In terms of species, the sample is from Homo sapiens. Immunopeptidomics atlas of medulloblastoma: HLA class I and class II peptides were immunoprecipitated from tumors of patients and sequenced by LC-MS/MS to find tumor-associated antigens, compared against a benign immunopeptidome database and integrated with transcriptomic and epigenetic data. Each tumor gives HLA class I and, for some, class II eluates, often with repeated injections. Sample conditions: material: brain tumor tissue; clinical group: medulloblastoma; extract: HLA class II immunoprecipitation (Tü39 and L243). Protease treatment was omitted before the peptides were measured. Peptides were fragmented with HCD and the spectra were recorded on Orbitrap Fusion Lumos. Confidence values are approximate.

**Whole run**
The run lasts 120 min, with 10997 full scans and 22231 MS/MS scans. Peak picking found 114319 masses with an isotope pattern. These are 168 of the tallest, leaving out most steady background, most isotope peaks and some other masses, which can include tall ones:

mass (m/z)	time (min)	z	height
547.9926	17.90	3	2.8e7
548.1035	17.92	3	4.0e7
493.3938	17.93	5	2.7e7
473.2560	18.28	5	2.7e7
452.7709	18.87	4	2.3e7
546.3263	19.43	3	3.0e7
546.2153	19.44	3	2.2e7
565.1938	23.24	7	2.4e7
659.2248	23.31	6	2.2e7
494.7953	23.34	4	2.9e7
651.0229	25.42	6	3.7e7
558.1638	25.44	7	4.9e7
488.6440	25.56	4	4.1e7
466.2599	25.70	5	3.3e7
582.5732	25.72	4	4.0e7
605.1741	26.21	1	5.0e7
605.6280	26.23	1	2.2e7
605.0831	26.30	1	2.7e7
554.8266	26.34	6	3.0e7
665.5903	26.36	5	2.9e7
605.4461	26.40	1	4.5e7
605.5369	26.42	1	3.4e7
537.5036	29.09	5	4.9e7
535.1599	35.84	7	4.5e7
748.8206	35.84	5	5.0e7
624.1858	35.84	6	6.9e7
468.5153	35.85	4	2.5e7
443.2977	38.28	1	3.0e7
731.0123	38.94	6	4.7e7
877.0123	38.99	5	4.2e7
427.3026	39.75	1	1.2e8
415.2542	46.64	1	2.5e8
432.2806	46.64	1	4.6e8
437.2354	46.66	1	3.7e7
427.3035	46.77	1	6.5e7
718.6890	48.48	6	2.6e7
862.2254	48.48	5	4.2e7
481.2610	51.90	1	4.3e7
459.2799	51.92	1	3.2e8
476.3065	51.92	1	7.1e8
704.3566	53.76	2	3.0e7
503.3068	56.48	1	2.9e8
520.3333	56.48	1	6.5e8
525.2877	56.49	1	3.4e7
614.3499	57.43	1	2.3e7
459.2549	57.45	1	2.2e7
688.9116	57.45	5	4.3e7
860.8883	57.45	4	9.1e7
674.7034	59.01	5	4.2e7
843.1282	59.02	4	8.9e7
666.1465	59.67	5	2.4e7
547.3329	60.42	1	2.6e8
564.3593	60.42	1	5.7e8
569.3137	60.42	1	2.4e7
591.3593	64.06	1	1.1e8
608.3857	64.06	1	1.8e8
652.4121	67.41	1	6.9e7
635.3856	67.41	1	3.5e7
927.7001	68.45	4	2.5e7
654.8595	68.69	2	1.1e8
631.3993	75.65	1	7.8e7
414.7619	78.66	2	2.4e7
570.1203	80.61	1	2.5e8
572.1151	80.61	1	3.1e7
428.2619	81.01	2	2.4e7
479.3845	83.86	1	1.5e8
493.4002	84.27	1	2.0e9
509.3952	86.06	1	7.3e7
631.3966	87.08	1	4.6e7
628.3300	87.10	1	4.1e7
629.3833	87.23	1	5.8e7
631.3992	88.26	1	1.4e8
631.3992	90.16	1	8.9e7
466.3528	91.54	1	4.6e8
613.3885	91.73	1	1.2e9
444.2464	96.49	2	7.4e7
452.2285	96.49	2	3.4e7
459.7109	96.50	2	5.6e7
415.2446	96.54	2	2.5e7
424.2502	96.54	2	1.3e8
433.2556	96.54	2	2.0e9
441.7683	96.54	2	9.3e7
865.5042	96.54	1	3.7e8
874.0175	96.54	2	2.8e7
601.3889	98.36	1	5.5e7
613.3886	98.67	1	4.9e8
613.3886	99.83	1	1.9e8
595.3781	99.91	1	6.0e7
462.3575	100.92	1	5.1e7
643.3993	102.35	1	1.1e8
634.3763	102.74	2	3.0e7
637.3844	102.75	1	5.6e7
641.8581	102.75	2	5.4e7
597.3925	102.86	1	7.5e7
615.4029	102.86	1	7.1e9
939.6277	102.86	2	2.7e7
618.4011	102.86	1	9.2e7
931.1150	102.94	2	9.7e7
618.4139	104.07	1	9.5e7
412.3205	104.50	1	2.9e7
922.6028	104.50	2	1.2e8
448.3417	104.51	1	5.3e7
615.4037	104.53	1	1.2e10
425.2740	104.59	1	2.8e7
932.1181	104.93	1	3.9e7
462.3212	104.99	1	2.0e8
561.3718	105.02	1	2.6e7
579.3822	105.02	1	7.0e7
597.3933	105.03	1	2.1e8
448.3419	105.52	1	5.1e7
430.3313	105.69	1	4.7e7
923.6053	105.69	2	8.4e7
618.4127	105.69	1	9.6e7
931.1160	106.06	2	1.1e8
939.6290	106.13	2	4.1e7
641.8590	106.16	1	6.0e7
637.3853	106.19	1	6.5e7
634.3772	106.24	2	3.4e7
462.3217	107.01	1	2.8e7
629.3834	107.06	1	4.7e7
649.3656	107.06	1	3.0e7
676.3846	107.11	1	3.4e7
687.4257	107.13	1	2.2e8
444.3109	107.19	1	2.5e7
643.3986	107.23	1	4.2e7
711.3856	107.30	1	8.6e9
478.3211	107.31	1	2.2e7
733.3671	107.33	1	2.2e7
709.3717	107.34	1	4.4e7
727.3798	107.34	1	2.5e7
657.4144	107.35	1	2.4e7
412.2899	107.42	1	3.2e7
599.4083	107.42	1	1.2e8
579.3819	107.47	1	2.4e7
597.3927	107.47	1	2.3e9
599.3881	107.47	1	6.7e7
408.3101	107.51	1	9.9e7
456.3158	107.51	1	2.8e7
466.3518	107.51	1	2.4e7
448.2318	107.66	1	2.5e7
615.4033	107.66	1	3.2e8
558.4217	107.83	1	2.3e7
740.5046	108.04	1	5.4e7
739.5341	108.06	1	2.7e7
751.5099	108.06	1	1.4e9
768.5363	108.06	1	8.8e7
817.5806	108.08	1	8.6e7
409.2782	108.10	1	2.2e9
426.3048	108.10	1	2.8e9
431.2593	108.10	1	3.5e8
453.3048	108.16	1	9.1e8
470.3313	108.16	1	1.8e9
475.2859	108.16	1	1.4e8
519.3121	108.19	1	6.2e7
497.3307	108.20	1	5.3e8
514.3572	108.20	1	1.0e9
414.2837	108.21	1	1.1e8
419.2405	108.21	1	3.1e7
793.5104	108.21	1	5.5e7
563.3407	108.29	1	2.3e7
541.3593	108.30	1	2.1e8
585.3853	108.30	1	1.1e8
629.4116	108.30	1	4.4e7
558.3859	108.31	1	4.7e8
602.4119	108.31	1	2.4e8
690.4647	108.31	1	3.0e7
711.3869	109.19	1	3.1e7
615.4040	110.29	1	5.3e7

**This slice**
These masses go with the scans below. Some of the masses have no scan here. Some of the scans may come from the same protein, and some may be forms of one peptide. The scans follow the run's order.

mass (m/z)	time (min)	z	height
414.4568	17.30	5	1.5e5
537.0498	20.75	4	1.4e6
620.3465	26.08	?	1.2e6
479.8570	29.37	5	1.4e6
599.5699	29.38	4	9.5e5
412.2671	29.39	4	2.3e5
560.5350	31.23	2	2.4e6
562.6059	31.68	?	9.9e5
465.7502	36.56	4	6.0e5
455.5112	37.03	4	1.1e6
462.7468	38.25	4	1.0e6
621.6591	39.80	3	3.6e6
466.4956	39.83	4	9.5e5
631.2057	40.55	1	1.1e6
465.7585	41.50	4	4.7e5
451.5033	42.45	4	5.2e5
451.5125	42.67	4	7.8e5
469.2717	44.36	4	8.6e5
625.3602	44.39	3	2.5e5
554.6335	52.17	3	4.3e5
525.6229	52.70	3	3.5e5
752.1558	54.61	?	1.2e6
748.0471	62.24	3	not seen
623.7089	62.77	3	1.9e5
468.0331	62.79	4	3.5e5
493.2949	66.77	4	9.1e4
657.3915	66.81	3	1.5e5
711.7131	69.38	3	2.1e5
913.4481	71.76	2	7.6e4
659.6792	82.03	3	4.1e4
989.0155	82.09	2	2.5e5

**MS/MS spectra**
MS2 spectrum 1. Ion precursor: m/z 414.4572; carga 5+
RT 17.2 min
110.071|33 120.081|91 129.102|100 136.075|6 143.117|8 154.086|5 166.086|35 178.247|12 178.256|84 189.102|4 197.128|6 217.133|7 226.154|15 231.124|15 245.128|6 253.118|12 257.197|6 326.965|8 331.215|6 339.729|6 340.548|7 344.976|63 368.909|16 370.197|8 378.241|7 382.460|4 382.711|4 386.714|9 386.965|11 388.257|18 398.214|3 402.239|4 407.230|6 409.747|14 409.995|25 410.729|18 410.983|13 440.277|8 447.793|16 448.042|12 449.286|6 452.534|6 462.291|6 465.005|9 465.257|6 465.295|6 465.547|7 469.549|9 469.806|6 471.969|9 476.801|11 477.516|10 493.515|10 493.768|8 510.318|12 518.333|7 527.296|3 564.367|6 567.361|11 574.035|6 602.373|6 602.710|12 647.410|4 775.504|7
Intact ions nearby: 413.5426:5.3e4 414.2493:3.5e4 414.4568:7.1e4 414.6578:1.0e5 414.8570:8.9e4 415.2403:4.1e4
What each peak is: 166.09 y1, 253.12 y2, 647.41 b5, 775.50 b6, 388.26 b6++, 510.32 b8++, 340.55 b8+++, 378.24 b9+++, 110.07 H immonium, 120.08 F immonium
Peptide matches: {"PHRKKKPFIEKKKAVSF": 0.90}

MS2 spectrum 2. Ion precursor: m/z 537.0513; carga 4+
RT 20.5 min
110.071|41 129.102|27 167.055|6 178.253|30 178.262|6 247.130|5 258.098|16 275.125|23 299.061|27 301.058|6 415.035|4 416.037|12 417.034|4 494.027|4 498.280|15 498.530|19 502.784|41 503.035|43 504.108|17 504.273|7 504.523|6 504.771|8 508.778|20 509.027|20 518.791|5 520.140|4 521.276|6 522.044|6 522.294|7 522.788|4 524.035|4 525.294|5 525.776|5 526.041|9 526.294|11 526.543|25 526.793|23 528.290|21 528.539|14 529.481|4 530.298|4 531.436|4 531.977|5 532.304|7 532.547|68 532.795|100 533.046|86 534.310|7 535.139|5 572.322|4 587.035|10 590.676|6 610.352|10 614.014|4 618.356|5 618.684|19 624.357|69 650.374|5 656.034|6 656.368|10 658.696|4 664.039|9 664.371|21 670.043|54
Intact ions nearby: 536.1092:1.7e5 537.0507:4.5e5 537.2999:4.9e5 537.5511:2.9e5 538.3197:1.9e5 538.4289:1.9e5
What each peak is: 522.29 y9++, 664.37 b12++, 532.55 p-H2O++++, 532.80 p-NH3++++, 533.05 p-NH3++++ M+1
Peptide matches: {"KPPTAPPERQPQVDRTKLS": 0.35, "none of these": 0.65}

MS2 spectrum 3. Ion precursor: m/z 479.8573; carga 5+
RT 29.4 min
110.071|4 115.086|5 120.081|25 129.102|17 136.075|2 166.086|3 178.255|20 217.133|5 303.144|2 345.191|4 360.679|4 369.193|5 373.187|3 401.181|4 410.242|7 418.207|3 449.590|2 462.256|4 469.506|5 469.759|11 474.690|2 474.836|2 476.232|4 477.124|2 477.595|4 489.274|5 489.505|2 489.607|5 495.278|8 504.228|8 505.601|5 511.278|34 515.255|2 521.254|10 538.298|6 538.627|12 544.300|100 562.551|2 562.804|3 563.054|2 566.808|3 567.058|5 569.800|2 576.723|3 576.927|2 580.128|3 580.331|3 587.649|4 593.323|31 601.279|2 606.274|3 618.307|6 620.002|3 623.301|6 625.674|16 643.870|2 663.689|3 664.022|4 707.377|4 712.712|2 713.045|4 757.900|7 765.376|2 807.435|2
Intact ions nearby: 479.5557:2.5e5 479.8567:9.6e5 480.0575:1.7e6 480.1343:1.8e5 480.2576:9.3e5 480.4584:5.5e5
What each peak is: 166.09 y1, 303.14 y2, 410.24 y9+++, 477.60 y11+++, 511.28 y12+++, 544.30 y13+++, 593.32 y14+++, 625.67 y15+++, 663.69 y16+++, 712.71 y17+++, 521.25 b4, 618.31 b5, 765.38 b6, 707.38 y11-NH3++, 757.90 y12-NH3++, 807.44 y13-NH3++, 504.23 b4-NH3, 601.28 b5-NH3, 110.07 H immonium, 120.08 F immonium, 664.02 y16+++ M+1, 713.05 y17+++ M+1
Peptide matches: {"MKFNPFVTSDRSKNRKRHF": 0.99}

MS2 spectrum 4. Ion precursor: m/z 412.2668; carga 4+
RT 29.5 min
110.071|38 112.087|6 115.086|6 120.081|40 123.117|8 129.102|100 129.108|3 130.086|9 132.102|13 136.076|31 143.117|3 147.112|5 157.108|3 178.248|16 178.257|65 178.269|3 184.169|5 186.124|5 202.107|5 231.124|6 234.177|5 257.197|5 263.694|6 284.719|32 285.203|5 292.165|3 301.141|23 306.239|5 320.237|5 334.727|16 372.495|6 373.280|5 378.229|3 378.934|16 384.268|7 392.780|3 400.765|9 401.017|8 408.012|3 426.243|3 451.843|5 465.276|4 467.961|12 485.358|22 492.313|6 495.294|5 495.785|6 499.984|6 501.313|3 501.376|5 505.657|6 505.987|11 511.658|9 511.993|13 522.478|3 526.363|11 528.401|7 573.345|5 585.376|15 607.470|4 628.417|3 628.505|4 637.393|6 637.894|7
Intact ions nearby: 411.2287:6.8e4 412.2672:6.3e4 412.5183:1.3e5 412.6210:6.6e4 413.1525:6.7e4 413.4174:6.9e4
What each peak is: 132.10 y1, 373.28 y3, 501.38 y4, 285.20 b2, 263.69 b4++, 320.24 b5++, 384.27 b6++, 573.35 b9++, 637.39 b10++, 467.96 b11+++, 505.66 b12+++, 495.29 y8-H2O++, 495.79 y8-NH3++, 408.01 p-NH3++++, 112.09 R-NH3 immonium, 136.08 Y immonium, 505.99 b12+++ M+1, 637.89 b10++ M+1
Peptide matches: {"RKLKIQQSYKKLL": 0.99}

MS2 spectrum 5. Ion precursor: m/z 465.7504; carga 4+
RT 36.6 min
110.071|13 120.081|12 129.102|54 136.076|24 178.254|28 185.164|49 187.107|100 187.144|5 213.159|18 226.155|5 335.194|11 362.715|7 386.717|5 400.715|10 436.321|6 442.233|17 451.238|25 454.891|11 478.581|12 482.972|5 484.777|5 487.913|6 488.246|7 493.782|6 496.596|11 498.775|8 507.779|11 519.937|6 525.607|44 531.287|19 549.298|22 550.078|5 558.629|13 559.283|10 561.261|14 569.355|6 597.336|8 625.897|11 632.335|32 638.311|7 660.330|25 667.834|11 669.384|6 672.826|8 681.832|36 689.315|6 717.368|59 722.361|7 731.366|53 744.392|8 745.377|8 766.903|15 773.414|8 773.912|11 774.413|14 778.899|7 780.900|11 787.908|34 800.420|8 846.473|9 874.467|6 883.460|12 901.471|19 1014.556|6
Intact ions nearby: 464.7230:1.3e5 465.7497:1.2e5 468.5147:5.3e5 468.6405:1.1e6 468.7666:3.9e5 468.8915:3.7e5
What each peak is: 187.11 y2, 745.38 y7, 213.16 b2, 669.38 b5, 335.19 b5++, 800.42 b6, 400.72 b6++, 901.47 b7, 451.24 b7++, 1014.56 b8, 507.78 b8++, 744.39 b12++, 496.60 b12+++, 787.91 b13++, 525.61 b13+++, 558.63 b14+++, 883.46 b7-H2O, 442.23 b7-H2O++, 498.78 b8-H2O++, 549.30 b9-H2O++, 778.90 b13-H2O++, 185.16 a2, 110.07 H immonium, 136.08 Y immonium
Peptide matches: {"IVHRYMTITSERSVPA": 0.99}

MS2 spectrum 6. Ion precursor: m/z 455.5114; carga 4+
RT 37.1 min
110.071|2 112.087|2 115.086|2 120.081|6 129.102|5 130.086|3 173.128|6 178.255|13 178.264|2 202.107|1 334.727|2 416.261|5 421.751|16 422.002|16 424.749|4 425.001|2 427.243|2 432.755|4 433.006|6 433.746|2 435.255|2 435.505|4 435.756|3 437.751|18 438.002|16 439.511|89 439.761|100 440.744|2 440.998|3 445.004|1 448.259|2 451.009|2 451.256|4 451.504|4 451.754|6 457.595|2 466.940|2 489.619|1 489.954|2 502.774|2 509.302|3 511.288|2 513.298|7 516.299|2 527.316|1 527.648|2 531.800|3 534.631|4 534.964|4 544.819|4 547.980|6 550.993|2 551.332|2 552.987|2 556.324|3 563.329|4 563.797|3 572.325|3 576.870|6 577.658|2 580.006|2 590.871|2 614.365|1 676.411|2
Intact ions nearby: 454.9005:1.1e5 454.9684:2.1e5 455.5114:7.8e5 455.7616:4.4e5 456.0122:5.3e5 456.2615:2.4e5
What each peak is: 416.26 y4, 563.33 y5, 676.41 y6, 509.30 y9++, 544.82 y10++, 563.80 b10-NH3++, 173.13 a2, 439.51 p-CH4SO++++, 451.01 p-H2O++++, 451.26 p-NH3++++, 112.09 R-NH3 immonium, 120.08 F immonium, 439.76 p-CH4SO++++ M+1, 451.50 p-NH3++++ M+1, 451.75 p-NH3++++ M+2
Peptide matches: {"SLRM[+15.9949]ARANARLFGIRA": 0.90}

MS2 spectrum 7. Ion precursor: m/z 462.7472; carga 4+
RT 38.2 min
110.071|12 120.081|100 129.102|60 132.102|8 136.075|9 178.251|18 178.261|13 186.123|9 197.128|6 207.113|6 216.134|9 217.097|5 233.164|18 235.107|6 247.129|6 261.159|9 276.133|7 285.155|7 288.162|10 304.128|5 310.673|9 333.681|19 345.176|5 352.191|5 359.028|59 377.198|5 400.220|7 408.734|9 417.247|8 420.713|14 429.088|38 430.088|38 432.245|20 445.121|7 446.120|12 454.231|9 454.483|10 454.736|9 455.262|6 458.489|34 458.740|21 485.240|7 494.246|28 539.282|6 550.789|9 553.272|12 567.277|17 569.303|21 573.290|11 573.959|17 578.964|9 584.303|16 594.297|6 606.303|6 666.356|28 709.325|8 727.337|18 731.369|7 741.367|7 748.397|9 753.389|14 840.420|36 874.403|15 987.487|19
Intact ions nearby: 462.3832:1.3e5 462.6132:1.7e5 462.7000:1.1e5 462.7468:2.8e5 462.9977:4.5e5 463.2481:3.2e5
What each peak is: 132.10 y1, 247.13 y2, 432.25 y4, 569.30 y5, 285.16 y5++, 666.36 y6, 333.68 y6++, 753.39 y7, 377.20 y7++, 840.42 y8, 420.71 y8++, 987.49 y9, 494.25 y9++, 550.79 y10++, 573.96 y15+++, 216.13 b2, 310.67 b5++, 748.40 b6, 485.24 y9-H2O++, 606.30 y11-NH3++, 455.26 b4-H2O, 731.37 b6-NH3, 458.49 p-NH3++++, 186.12 GK internal, 207.11 FS-CO internal, 217.10 FS-H2O internal, 233.16 LF-CO internal, 235.11 FS internal, 261.16 LF internal, 276.13 FQ internal, 345.18 SKE internal, 110.07 H immonium, 120.08 F immonium, 458.74 p-NH3++++ M+1
Peptide matches: {"KSKEFQLFSSPHGKDL": 0.99}

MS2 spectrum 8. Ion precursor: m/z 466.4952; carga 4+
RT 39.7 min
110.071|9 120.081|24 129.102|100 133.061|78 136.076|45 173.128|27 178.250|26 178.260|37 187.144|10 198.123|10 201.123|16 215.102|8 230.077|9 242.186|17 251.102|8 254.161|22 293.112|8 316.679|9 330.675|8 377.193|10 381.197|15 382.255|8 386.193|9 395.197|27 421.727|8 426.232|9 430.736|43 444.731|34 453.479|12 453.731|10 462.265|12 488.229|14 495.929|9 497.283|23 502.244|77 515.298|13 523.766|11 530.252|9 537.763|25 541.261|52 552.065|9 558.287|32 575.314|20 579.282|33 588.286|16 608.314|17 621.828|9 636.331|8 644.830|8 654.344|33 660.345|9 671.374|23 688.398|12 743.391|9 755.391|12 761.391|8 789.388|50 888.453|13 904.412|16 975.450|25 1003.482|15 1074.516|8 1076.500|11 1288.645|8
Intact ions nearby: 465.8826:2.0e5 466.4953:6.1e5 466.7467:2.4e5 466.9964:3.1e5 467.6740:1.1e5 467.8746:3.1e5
What each peak is: 133.06 y1, 575.31 y5, 688.40 y6, 254.16 b2, 382.26 b3, 497.28 b4, 660.35 b5, 330.68 b5++, 789.39 b6, 395.20 b6++, 888.45 b7, 444.73 b7++, 1003.48 b8, 502.24 b8++, 1074.52 b9, 537.76 b9++, 588.29 b10++, 1288.65 b11, 644.83 b11++, 230.08 y2-NH3, 558.29 y5-NH3, 671.37 y6-NH3, 386.19 b6-H2O++, 579.28 b10-H2O++, 743.39 b13-H2O++, 761.39 a6, 173.13 SL-CO internal, 201.12 SL internal, 215.10 VD internal, 242.19 LK internal, 293.11 YE internal, 136.08 Y immonium
Peptide matches: {"RPKDYEVDATLKSLNN": 0.99}

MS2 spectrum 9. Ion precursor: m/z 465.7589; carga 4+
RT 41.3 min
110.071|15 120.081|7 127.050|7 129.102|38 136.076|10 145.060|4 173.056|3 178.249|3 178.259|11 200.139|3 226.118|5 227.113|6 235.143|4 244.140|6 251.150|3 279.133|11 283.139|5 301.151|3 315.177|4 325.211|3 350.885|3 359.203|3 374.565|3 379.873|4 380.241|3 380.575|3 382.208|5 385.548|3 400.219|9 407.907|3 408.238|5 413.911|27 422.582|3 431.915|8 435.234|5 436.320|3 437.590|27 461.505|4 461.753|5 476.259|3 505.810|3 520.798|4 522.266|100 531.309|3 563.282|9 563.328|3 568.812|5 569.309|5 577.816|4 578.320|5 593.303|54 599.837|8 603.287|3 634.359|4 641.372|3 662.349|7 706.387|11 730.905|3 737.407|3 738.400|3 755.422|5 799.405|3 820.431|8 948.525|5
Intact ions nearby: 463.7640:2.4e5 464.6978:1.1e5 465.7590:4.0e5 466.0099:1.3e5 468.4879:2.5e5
What each peak is: 279.13 y2, 435.23 y3, 522.27 y4, 593.30 y5, 706.39 y6, 820.43 y7, 948.53 y8, 531.31 y9++, 599.84 y10++, 730.91 y12++, 563.33 y14+++, 173.06 b2, 301.15 b3, 400.22 b4, 563.28 b5, 662.35 b6, 799.41 b7, 520.80 b9++, 577.82 b10++, 385.55 b10+++, 634.36 b11++, 283.14 b3-H2O, 382.21 b4-H2O, 568.81 b10-H2O++, 569.31 b10-NH3++, 145.06 a2, 461.51 p-NH3++++, 244.14 SR internal, 251.15 HL internal, 315.18 ASR internal, 110.07 H immonium, 136.08 Y immonium, 461.75 p-NH3++++ M+1, 578.32 b10++ M+1
Peptide matches: {"GDKVYVHLKNLASRPY": 0.99}

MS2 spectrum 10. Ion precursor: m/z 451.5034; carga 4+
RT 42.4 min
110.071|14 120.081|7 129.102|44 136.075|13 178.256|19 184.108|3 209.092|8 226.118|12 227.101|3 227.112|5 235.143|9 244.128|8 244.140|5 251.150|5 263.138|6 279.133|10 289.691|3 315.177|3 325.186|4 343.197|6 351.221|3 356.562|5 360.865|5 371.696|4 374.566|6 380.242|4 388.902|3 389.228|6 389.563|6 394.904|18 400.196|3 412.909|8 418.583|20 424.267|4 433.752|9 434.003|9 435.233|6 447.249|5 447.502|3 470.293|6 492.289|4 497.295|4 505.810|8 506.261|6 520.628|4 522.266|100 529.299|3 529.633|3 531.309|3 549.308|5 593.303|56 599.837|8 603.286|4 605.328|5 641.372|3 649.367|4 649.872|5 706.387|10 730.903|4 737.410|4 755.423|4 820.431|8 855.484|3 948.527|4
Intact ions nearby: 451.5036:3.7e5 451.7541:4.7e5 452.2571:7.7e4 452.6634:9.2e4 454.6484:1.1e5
Compared with scan 9, the neutral mass is about 57.02 Da lighter. The peaks in common include scan 9's y4, y5, y6, y7, y8, y9++, y10++ and y12++. Shifted by that mass, divided by the ion's charge: scan 9's b3 to 244.13 (b2 here), b4 to 343.20 (b3 here), b5 to 506.26 (b4 here), b6 to 605.33 (b5 here), b9++ to 492.29 (b8++ here).
What each peak is: 279.13 y2, 435.23 y3, 522.27 y4, 593.30 y5, 706.39 y6, 820.43 y7, 948.53 y8, 531.31 y9++, 599.84 y10++, 649.37 y11++, 730.90 y12++, 520.63 y13+++, 244.13 b2, 343.20 b3, 506.26 b4, 605.33 b5, 371.70 b6++, 492.29 b8++, 549.31 b9++, 641.37 b11++, 226.12 b2-H2O, 227.10 b2-NH3, 325.19 b3-H2O, 447.25 p-NH3++++, 235.14 VY-CO internal, 244.14 SR internal, 251.15 HL internal, 263.14 VY internal, 315.18 ASR internal, 400.20 YVH internal, 110.07 H immonium, 136.08 Y immonium, 447.50 p-NH3++++ M+1, 649.87 y11++ M+1
Peptide matches: {"DKVYVHLKNLASRPY": 0.98}

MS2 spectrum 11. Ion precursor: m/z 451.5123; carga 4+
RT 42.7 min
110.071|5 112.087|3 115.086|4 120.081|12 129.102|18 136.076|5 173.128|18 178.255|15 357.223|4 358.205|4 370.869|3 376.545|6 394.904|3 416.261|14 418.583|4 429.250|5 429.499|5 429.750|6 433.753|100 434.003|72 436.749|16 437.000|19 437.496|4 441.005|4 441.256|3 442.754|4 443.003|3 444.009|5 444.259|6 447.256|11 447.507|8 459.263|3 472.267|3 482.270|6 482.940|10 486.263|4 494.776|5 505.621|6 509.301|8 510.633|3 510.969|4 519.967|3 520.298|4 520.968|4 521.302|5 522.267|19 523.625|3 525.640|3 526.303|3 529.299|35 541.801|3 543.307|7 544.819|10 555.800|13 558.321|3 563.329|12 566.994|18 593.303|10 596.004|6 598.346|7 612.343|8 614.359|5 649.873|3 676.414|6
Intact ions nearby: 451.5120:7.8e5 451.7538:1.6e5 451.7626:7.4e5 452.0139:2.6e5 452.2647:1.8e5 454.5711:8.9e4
Relative to scan 6, this peptide measures about 16.00 Da lighter. Recurring here: that scan's y4, y5, y6, y9++ and y10++.
What each peak is: 416.26 y4, 563.33 y5, 676.41 y6, 509.30 y9++, 544.82 y10++, 482.94 y13+++, 357.22 b3, 358.21 b6++, 486.26 b9++, 376.55 b10+++, 482.27 b13+++, 519.97 b14+++, 614.36 y11-NH3++, 649.87 y12-NH3++, 555.80 b10-NH3++, 612.34 b11-NH3++, 173.13 a2, 447.26 p-NH3++++, 472.27 LRMA internal, 112.09 R-NH3 immonium, 120.08 F immonium, 447.51 p-NH3++++ M+1, 520.30 b14+++ M+1
Peptide matches: {"SLRMARANARLFGIRA": 0.99}

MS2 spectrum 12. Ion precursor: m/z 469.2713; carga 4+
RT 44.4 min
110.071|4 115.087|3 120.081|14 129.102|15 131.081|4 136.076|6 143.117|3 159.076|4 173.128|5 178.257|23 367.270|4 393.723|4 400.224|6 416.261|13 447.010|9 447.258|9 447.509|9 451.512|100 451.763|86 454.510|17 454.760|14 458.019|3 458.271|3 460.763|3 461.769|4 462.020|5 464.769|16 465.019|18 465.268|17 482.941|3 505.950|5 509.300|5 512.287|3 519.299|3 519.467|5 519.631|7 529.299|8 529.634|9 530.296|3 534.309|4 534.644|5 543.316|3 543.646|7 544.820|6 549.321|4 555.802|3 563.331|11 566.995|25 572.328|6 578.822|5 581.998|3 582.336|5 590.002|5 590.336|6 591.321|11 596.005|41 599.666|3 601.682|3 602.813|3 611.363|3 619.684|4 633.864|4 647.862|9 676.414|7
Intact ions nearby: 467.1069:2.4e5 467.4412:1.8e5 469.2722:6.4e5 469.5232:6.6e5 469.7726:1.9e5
Relative to scan 11, the neutral mass is about 71.04 Da heavier. Recurring here: that scan's y4, y5, y6, y9++, y10++ and y13+++. Shifted by that mass, divided by the ion's charge: that scan's b6++ to 393.72 (b7++ here), b10+++ to 400.22 (b11+++ here), b13+++ to 505.95 (b14+++ here), b14+++ to 543.65 (b15+++ here).
What each peak is: 416.26 y4, 563.33 y5, 676.41 y6, 509.30 y9++, 544.82 y10++, 482.94 y13+++, 601.68 y16+++, 451.51 y16++++, 159.08 b2, 393.72 b7++, 400.22 b11+++, 505.95 b14+++, 543.65 b15+++, 591.32 b11-NH3++, 647.86 b12-NH3++, 131.08 a2, 464.77 p-H2O++++, 465.02 p-NH3++++, 120.08 F immonium, 451.76 y16++++ M+1, 465.27 p-NH3++++ M+1
Peptide matches: {"ASLRMARANARLFGIRA": 0.99}

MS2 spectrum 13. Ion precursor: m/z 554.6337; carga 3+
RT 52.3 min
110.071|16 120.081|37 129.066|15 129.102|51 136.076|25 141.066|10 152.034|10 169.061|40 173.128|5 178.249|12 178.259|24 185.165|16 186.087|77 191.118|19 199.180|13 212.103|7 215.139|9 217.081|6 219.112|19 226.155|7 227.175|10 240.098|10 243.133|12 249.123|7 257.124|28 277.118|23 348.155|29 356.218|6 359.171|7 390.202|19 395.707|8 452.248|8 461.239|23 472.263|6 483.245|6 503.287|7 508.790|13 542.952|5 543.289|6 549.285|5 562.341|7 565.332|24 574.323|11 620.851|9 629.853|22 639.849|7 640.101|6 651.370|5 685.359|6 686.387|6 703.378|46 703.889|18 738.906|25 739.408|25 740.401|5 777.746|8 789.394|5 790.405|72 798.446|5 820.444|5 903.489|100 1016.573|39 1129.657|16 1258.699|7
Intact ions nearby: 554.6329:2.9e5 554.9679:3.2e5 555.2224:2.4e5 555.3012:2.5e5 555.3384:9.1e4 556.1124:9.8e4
What each peak is: 703.38 y6, 790.41 y7, 395.71 y7++, 903.49 y8, 452.25 y8++, 1016.57 y9, 508.79 y9++, 1129.66 y10, 565.33 y10++, 1258.70 y11, 629.85 y11++, 738.91 y13++, 186.09 b2, 257.12 b3, 217.08 y2-H2O, 685.36 y6-H2O, 620.85 y11-H2O++, 169.06 b2-NH3, 240.10 b3-NH3, 191.12 AF-CO internal, 199.18 LI-CO internal, 215.14 EL-CO internal, 219.11 AF internal, 227.18 LI internal, 243.13 EL internal, 249.12 FE-CO internal, 277.12 FE internal, 348.16 AFE internal, 356.22 ELI internal, 390.20 FEL internal, 461.24 AFEL internal, 503.29 FELI internal, 120.08 F immonium, 739.41 y13++ M+1
Peptide matches: {"GQAFELILSPRSKES": 0.99}

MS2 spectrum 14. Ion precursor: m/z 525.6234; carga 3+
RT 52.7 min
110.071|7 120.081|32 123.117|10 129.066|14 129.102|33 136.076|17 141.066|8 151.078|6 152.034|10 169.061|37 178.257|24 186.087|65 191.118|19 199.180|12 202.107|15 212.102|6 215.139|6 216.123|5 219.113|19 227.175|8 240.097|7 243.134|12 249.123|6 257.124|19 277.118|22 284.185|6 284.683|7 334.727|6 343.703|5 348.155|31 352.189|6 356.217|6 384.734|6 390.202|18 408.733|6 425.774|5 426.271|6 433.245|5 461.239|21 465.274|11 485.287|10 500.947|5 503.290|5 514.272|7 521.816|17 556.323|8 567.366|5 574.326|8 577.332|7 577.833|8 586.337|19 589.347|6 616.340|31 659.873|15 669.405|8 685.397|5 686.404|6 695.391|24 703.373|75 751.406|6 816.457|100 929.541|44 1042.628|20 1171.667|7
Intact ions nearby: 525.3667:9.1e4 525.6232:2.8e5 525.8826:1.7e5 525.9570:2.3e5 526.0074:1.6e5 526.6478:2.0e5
Relative to scan 13, the neutral mass is about 87.03 Da lighter. The peaks in common include that scan's b2 and b3. Shifted by that mass, divided by the ion's charge: scan 13's y6 to 616.34 (y5 here), y7 to 703.37 (y6 here), y7++ to 352.19 (y6++ here), y8 to 816.46 (y7 here), y8++ to 408.73 (y7++ here).
What each peak is: 616.34 y5, 703.37 y6, 352.19 y6++, 816.46 y7, 408.73 y7++, 929.54 y8, 465.27 y8++, 1042.63 y9, 521.82 y9++, 1171.67 y10, 586.34 y10++, 659.87 y11++, 695.39 y12++, 186.09 b2, 257.12 b3, 577.33 y10-H2O++, 169.06 b2-NH3, 240.10 b3-NH3, 191.12 AF-CO internal, 199.18 LI-CO internal, 215.14 EL-CO internal, 219.11 AF internal, 227.18 LI internal, 243.13 EL internal, 249.12 FE-CO internal, 277.12 FE internal, 348.16 AFE internal, 356.22 ELI internal, 390.20 FEL internal, 461.24 AFEL internal, 120.08 F immonium, 577.83 y10-H2O++ M+1
Peptide matches: {"GQAFELILSPRSKE": 0.99}

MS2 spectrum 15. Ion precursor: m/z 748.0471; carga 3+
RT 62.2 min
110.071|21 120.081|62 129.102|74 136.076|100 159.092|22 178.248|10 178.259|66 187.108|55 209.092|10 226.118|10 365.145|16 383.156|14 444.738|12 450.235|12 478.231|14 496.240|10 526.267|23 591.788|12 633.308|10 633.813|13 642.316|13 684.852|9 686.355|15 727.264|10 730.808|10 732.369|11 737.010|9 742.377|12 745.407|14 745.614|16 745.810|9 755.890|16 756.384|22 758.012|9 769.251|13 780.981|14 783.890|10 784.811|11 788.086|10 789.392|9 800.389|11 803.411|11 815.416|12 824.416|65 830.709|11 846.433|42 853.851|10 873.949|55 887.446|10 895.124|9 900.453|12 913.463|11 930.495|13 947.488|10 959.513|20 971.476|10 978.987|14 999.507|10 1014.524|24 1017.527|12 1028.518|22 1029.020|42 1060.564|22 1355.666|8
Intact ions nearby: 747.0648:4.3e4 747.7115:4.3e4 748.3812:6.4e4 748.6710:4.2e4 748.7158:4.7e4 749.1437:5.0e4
Compared with scan 5, the neutral mass is about 382.15 Da heavier. Shared peaks include that scan's y2. Moved by the same mass, divided by the ion's charge: that scan's b5++ to 526.27 (b9++ here), b6++ to 591.79 (b10++ here), b7++ to 642.32 (b11++ here), b13++ to 978.99 (b17++ here).
What each peak is: 187.11 y2, 846.43 y8, 959.51 y9, 1060.56 y10, 755.89 y13++, 824.42 y14++, 873.95 y15++, 930.50 y16++, 1017.53 y18++, 209.09 b2, 383.16 b4, 496.24 b5, 732.37 b7, 444.74 b8++, 526.27 b9++, 591.79 b10++, 642.32 b11++, 978.99 b17++, 1028.52 b18++, 815.42 y14-H2O++, 365.15 b4-H2O, 478.23 b5-H2O, 633.31 b11-H2O++, 783.89 b14-H2O++, 742.38 p-NH3+++, 110.07 H immonium, 136.08 Y immonium, 633.81 b11-H2O++ M+1, 756.38 y13++ M+1, 1029.02 b18++ M+1
Peptide matches: {"[-17.0265]-QPSSIVHRYMTITSERSVPA": 0.99}

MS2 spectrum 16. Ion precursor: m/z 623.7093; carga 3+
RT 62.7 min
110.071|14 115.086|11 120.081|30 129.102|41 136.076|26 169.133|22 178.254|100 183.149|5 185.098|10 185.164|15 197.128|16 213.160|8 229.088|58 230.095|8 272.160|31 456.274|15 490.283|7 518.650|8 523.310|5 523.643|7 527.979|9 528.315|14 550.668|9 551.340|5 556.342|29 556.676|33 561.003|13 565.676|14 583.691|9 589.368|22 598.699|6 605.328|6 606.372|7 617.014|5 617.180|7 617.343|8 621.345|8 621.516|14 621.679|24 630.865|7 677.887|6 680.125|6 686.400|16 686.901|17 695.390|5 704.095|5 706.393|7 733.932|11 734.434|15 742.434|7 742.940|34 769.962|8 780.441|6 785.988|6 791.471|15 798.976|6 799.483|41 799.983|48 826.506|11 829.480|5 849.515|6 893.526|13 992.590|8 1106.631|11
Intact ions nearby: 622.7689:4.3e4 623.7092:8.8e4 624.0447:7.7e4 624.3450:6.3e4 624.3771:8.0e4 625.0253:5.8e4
What each peak is: 272.16 y3, 213.16 b2, 893.53 b7, 992.59 b8, 1106.63 b9, 686.40 b11++, 742.94 b12++, 799.48 b13++, 677.89 b11-NH3++, 733.93 b12-H2O++, 734.43 b12-NH3++, 185.16 a2, 110.07 H immonium, 120.08 F immonium, 136.08 Y immonium, 686.90 b11++ M+1, 799.98 b13++ M+1
Peptide matches: {"VLYRIFTVNHKLLPVG": 0.90}

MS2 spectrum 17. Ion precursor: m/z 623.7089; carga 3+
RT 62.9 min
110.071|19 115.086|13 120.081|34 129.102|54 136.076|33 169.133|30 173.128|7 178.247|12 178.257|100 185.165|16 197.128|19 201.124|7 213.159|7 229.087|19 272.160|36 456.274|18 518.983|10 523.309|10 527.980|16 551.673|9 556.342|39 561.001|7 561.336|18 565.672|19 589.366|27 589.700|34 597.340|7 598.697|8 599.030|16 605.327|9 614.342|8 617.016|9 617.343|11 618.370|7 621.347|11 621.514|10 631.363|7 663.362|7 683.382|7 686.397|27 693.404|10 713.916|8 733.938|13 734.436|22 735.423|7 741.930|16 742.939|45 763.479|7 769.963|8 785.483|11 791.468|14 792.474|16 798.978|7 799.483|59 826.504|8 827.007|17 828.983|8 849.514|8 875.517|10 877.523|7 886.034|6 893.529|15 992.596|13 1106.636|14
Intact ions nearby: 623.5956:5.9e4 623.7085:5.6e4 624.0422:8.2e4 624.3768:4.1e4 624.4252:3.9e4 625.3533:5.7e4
Same precursor as scan 16 and at about the same time. The peaks in common include that scan's b2, b7, b8, b9, b11++, b12++, b13++ and y3.
What each peak is: 272.16 y3, 763.48 y7, 877.52 y8, 828.98 y14++, 213.16 b2, 792.47 b6, 893.53 b7, 992.60 b8, 1106.64 b9, 686.40 b11++, 742.94 b12++, 799.48 b13++, 875.52 b7-H2O, 733.94 b12-H2O++, 734.44 b12-NH3++, 185.17 a2, 110.07 H immonium, 120.08 F immonium, 136.08 Y immonium
Peptide matches: {"VLYRIFTVNHKLLPVG": 0.99}

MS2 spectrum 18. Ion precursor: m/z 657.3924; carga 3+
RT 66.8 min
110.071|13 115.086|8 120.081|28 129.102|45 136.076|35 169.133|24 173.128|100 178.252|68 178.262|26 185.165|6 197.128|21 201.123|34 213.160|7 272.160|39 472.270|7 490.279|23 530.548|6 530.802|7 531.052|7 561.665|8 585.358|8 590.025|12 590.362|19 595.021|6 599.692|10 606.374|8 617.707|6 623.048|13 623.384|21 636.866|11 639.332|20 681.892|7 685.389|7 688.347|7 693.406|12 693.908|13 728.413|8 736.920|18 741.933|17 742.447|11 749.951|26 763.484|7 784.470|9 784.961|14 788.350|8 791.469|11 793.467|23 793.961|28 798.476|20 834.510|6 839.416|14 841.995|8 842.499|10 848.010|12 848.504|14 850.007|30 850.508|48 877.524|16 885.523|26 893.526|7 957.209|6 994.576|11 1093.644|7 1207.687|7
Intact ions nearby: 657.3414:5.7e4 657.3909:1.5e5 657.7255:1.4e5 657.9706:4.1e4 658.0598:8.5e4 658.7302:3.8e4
Against scan 16, the neutral mass is about 101.05 Da heavier. Shared peaks include that scan's y3. Shifted by that mass, divided by the ion's charge: that scan's b7 to 994.58 (b8 here), b8 to 1093.64 (b9 here), b9 to 1207.69 (b10 here), b11++ to 736.92 (b12++ here), b12++ to 793.47 (b13++ here).
What each peak is: 272.16 y3, 763.48 y7, 877.52 y8, 885.52 y15++, 201.12 b2, 893.53 b7, 994.58 b8, 1093.64 b9, 1207.69 b10, 736.92 b12++, 793.47 b13++, 850.01 b14++, 728.41 b12-NH3++, 784.47 b13-H2O++, 784.96 b13-NH3++, 173.13 a2, 110.07 H immonium, 120.08 F immonium, 136.08 Y immonium, 850.51 b14++ M+1
Peptide matches: {"TVLYRIFTVNHKLLPVG": 0.99}

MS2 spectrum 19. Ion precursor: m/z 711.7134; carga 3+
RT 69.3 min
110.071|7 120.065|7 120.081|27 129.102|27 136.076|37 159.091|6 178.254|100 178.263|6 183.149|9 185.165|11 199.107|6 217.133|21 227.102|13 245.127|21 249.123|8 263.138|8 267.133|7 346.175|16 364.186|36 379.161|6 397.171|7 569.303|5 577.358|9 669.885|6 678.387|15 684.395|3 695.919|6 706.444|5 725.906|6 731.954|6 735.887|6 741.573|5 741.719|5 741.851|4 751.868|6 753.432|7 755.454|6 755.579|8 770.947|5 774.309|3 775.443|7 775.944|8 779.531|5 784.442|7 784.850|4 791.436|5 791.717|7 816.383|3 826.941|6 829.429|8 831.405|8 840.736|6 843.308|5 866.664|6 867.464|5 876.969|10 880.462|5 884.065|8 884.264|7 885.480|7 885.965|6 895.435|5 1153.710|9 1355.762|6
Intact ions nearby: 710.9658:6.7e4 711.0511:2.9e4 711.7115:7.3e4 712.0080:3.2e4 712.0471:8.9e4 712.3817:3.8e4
What each peak is: 120.07 y1, 267.13 y2, 364.19 y3, 569.30 b5, 1355.76 b12, 678.39 b12++, 791.44 b14++, 885.48 b16++, 249.12 y2-H2O, 346.18 y3-H2O, 876.97 b16-NH3++, 755.45 PRLPYK internal, 120.08 F immonium, 136.08 Y immonium
Peptide matches: {"SDPRLPYKVLSVPESTPFT": 0.90}

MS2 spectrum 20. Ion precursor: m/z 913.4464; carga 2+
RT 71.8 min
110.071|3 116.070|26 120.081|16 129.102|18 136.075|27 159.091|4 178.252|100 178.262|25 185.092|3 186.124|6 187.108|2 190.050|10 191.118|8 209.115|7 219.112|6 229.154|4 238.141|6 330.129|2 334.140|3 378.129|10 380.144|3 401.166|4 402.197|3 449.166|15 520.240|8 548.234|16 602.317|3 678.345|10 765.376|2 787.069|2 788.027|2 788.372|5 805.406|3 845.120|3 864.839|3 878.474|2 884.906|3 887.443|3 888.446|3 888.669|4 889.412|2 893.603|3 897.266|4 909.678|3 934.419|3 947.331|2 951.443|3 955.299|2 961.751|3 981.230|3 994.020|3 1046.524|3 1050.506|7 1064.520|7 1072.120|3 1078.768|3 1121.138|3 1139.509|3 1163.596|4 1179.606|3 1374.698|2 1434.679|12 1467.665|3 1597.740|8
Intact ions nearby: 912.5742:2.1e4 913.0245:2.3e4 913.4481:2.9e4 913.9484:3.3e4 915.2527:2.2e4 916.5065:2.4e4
What each peak is: 116.07 y1, 229.15 y2, 219.11 b2, 334.14 b3, 449.17 b4, 548.23 b5, 934.42 b9, 1434.68 b14, 1597.74 b15, 191.12 a2, 520.24 a5, 330.13 DDV internal, 378.13 FDD internal, 380.14 TDY internal, 402.20 GKTD internal, 120.08 F immonium, 136.08 Y immonium
Peptide matches: {"AFDDVVGETVGKTDYIP": 0.99}

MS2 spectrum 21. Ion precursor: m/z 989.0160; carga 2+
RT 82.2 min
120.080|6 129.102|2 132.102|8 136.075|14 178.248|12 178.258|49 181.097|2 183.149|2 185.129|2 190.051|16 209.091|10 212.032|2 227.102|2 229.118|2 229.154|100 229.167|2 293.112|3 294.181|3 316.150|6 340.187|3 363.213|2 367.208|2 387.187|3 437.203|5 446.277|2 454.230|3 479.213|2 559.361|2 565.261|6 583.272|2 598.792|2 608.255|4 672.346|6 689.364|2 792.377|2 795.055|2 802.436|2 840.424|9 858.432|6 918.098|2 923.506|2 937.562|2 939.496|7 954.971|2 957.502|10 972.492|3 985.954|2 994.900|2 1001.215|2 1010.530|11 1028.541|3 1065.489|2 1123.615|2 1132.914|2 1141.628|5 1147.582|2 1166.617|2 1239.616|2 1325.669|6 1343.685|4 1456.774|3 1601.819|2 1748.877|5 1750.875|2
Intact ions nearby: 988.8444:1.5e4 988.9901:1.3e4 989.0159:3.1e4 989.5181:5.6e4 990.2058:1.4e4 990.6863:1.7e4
What each peak is: 132.10 y1, 229.15 y2, 227.10 b2, 340.19 b3, 583.27 b5, 858.43 b7, 957.50 b8, 1028.54 b9, 1141.63 b10, 1343.69 b12, 672.35 b12++, 1456.77 b13, 1748.88 b15, 689.36 y12-NH3++, 209.09 b2-H2O, 437.20 b4-H2O, 565.26 b5-H2O, 840.42 b7-H2O, 939.50 b8-H2O, 1010.53 b9-H2O, 1123.62 b10-H2O, 1325.67 b12-H2O, 1601.82 b14-H2O, 185.13 AI internal, 229.12 ID internal, 293.11 YE internal, 316.15 ISD internal, 387.19 AISD internal, 446.28 KFVA internal, 454.23 PIDQ internal, 479.21 SDLY internal, 120.08 F immonium, 136.08 Y immonium
Peptide matches: {"EPIDQKFVAISDLYEPI": 0.99}

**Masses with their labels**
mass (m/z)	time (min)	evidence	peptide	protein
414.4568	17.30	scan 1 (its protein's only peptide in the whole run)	PHRKKKPFIEKKKAVSF	LTV1 (rests on one peptide)
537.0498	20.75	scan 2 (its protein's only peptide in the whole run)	KPPTAPPERQPQVDRTKLS (only a guess)	STC2, if the peptide is right (rests on one peptide)
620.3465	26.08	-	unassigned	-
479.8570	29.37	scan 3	MKFNPFVTSDRSKNRKRHF	RPL26L1 (or a close relative)
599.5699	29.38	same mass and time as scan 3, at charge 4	MKFNPFVTSDRSKNRKRHF	RPL26L1 (or a close relative)
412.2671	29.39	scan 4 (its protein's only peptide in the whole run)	RKLKIQQSYKKLL	CCDC59 (rests on one peptide)
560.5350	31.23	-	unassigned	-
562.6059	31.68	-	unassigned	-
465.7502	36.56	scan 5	IVHRYMTITSERSVPA	EFEMP2
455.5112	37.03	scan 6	SLRM[+15.9949]ARANARLFGIRA	RPL13
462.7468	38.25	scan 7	KSKEFQLFSSPHGKDL	TF
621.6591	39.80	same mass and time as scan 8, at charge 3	RPKDYEVDATLKSLNN	COL1A2
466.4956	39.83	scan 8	RPKDYEVDATLKSLNN	COL1A2
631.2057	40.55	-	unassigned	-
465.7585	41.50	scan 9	GDKVYVHLKNLASRPY	CP
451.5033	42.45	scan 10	DKVYVHLKNLASRPY	CP
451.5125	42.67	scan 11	SLRMARANARLFGIRA	RPL13
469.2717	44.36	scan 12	ASLRMARANARLFGIRA	RPL13
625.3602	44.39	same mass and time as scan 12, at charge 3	ASLRMARANARLFGIRA	RPL13
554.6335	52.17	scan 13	GQAFELILSPRSKES	STMN1
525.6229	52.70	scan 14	GQAFELILSPRSKE	STMN1
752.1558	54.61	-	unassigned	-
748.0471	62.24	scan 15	[-17.0265]-QPSSIVHRYMTITSERSVPA	EFEMP2
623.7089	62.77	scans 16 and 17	VLYRIFTVNHKLLPVG	C3
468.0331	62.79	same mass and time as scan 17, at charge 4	VLYRIFTVNHKLLPVG	C3
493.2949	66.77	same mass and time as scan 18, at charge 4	TVLYRIFTVNHKLLPVG	C3
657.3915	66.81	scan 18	TVLYRIFTVNHKLLPVG	C3
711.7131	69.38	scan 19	SDPRLPYKVLSVPESTPFT	UFM1
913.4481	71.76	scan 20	AFDDVVGETVGKTDYIP	MAP4
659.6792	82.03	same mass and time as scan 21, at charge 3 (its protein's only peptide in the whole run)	EPIDQKFVAISDLYEPI	GDI1 (rests on one peptide)
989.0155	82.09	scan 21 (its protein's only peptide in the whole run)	EPIDQKFVAISDLYEPI	GDI1 (rests on one peptide)

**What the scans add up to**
- Scans 5 and 15: 2 peptides of EGF-containing fibulin-like extracellular matrix protein 2 (EFEMP2, O95967). These scans cover residues 339-358 of its 443 residues.
- Scans 6, 11 and 12: 2 peptides of Large ribosomal subunit protein eL13 (RPL13, P26373). These scans cover residues 180-196 of its 211 residues.
- Scans 9 and 10: 2 peptides of Ceruloplasmin (CP, P00450). These scans cover residues 102-117 of its 1065 residues.
- Scans 13 and 14: 2 peptides of Stathmin (STMN1, P16949). These scans cover residues 17-31 of its 149 residues.
- Scans 16, 17 and 18: 2 peptides of Complement C3 (C3, P01024). These scans cover residues 144-160 of its 1663 residues.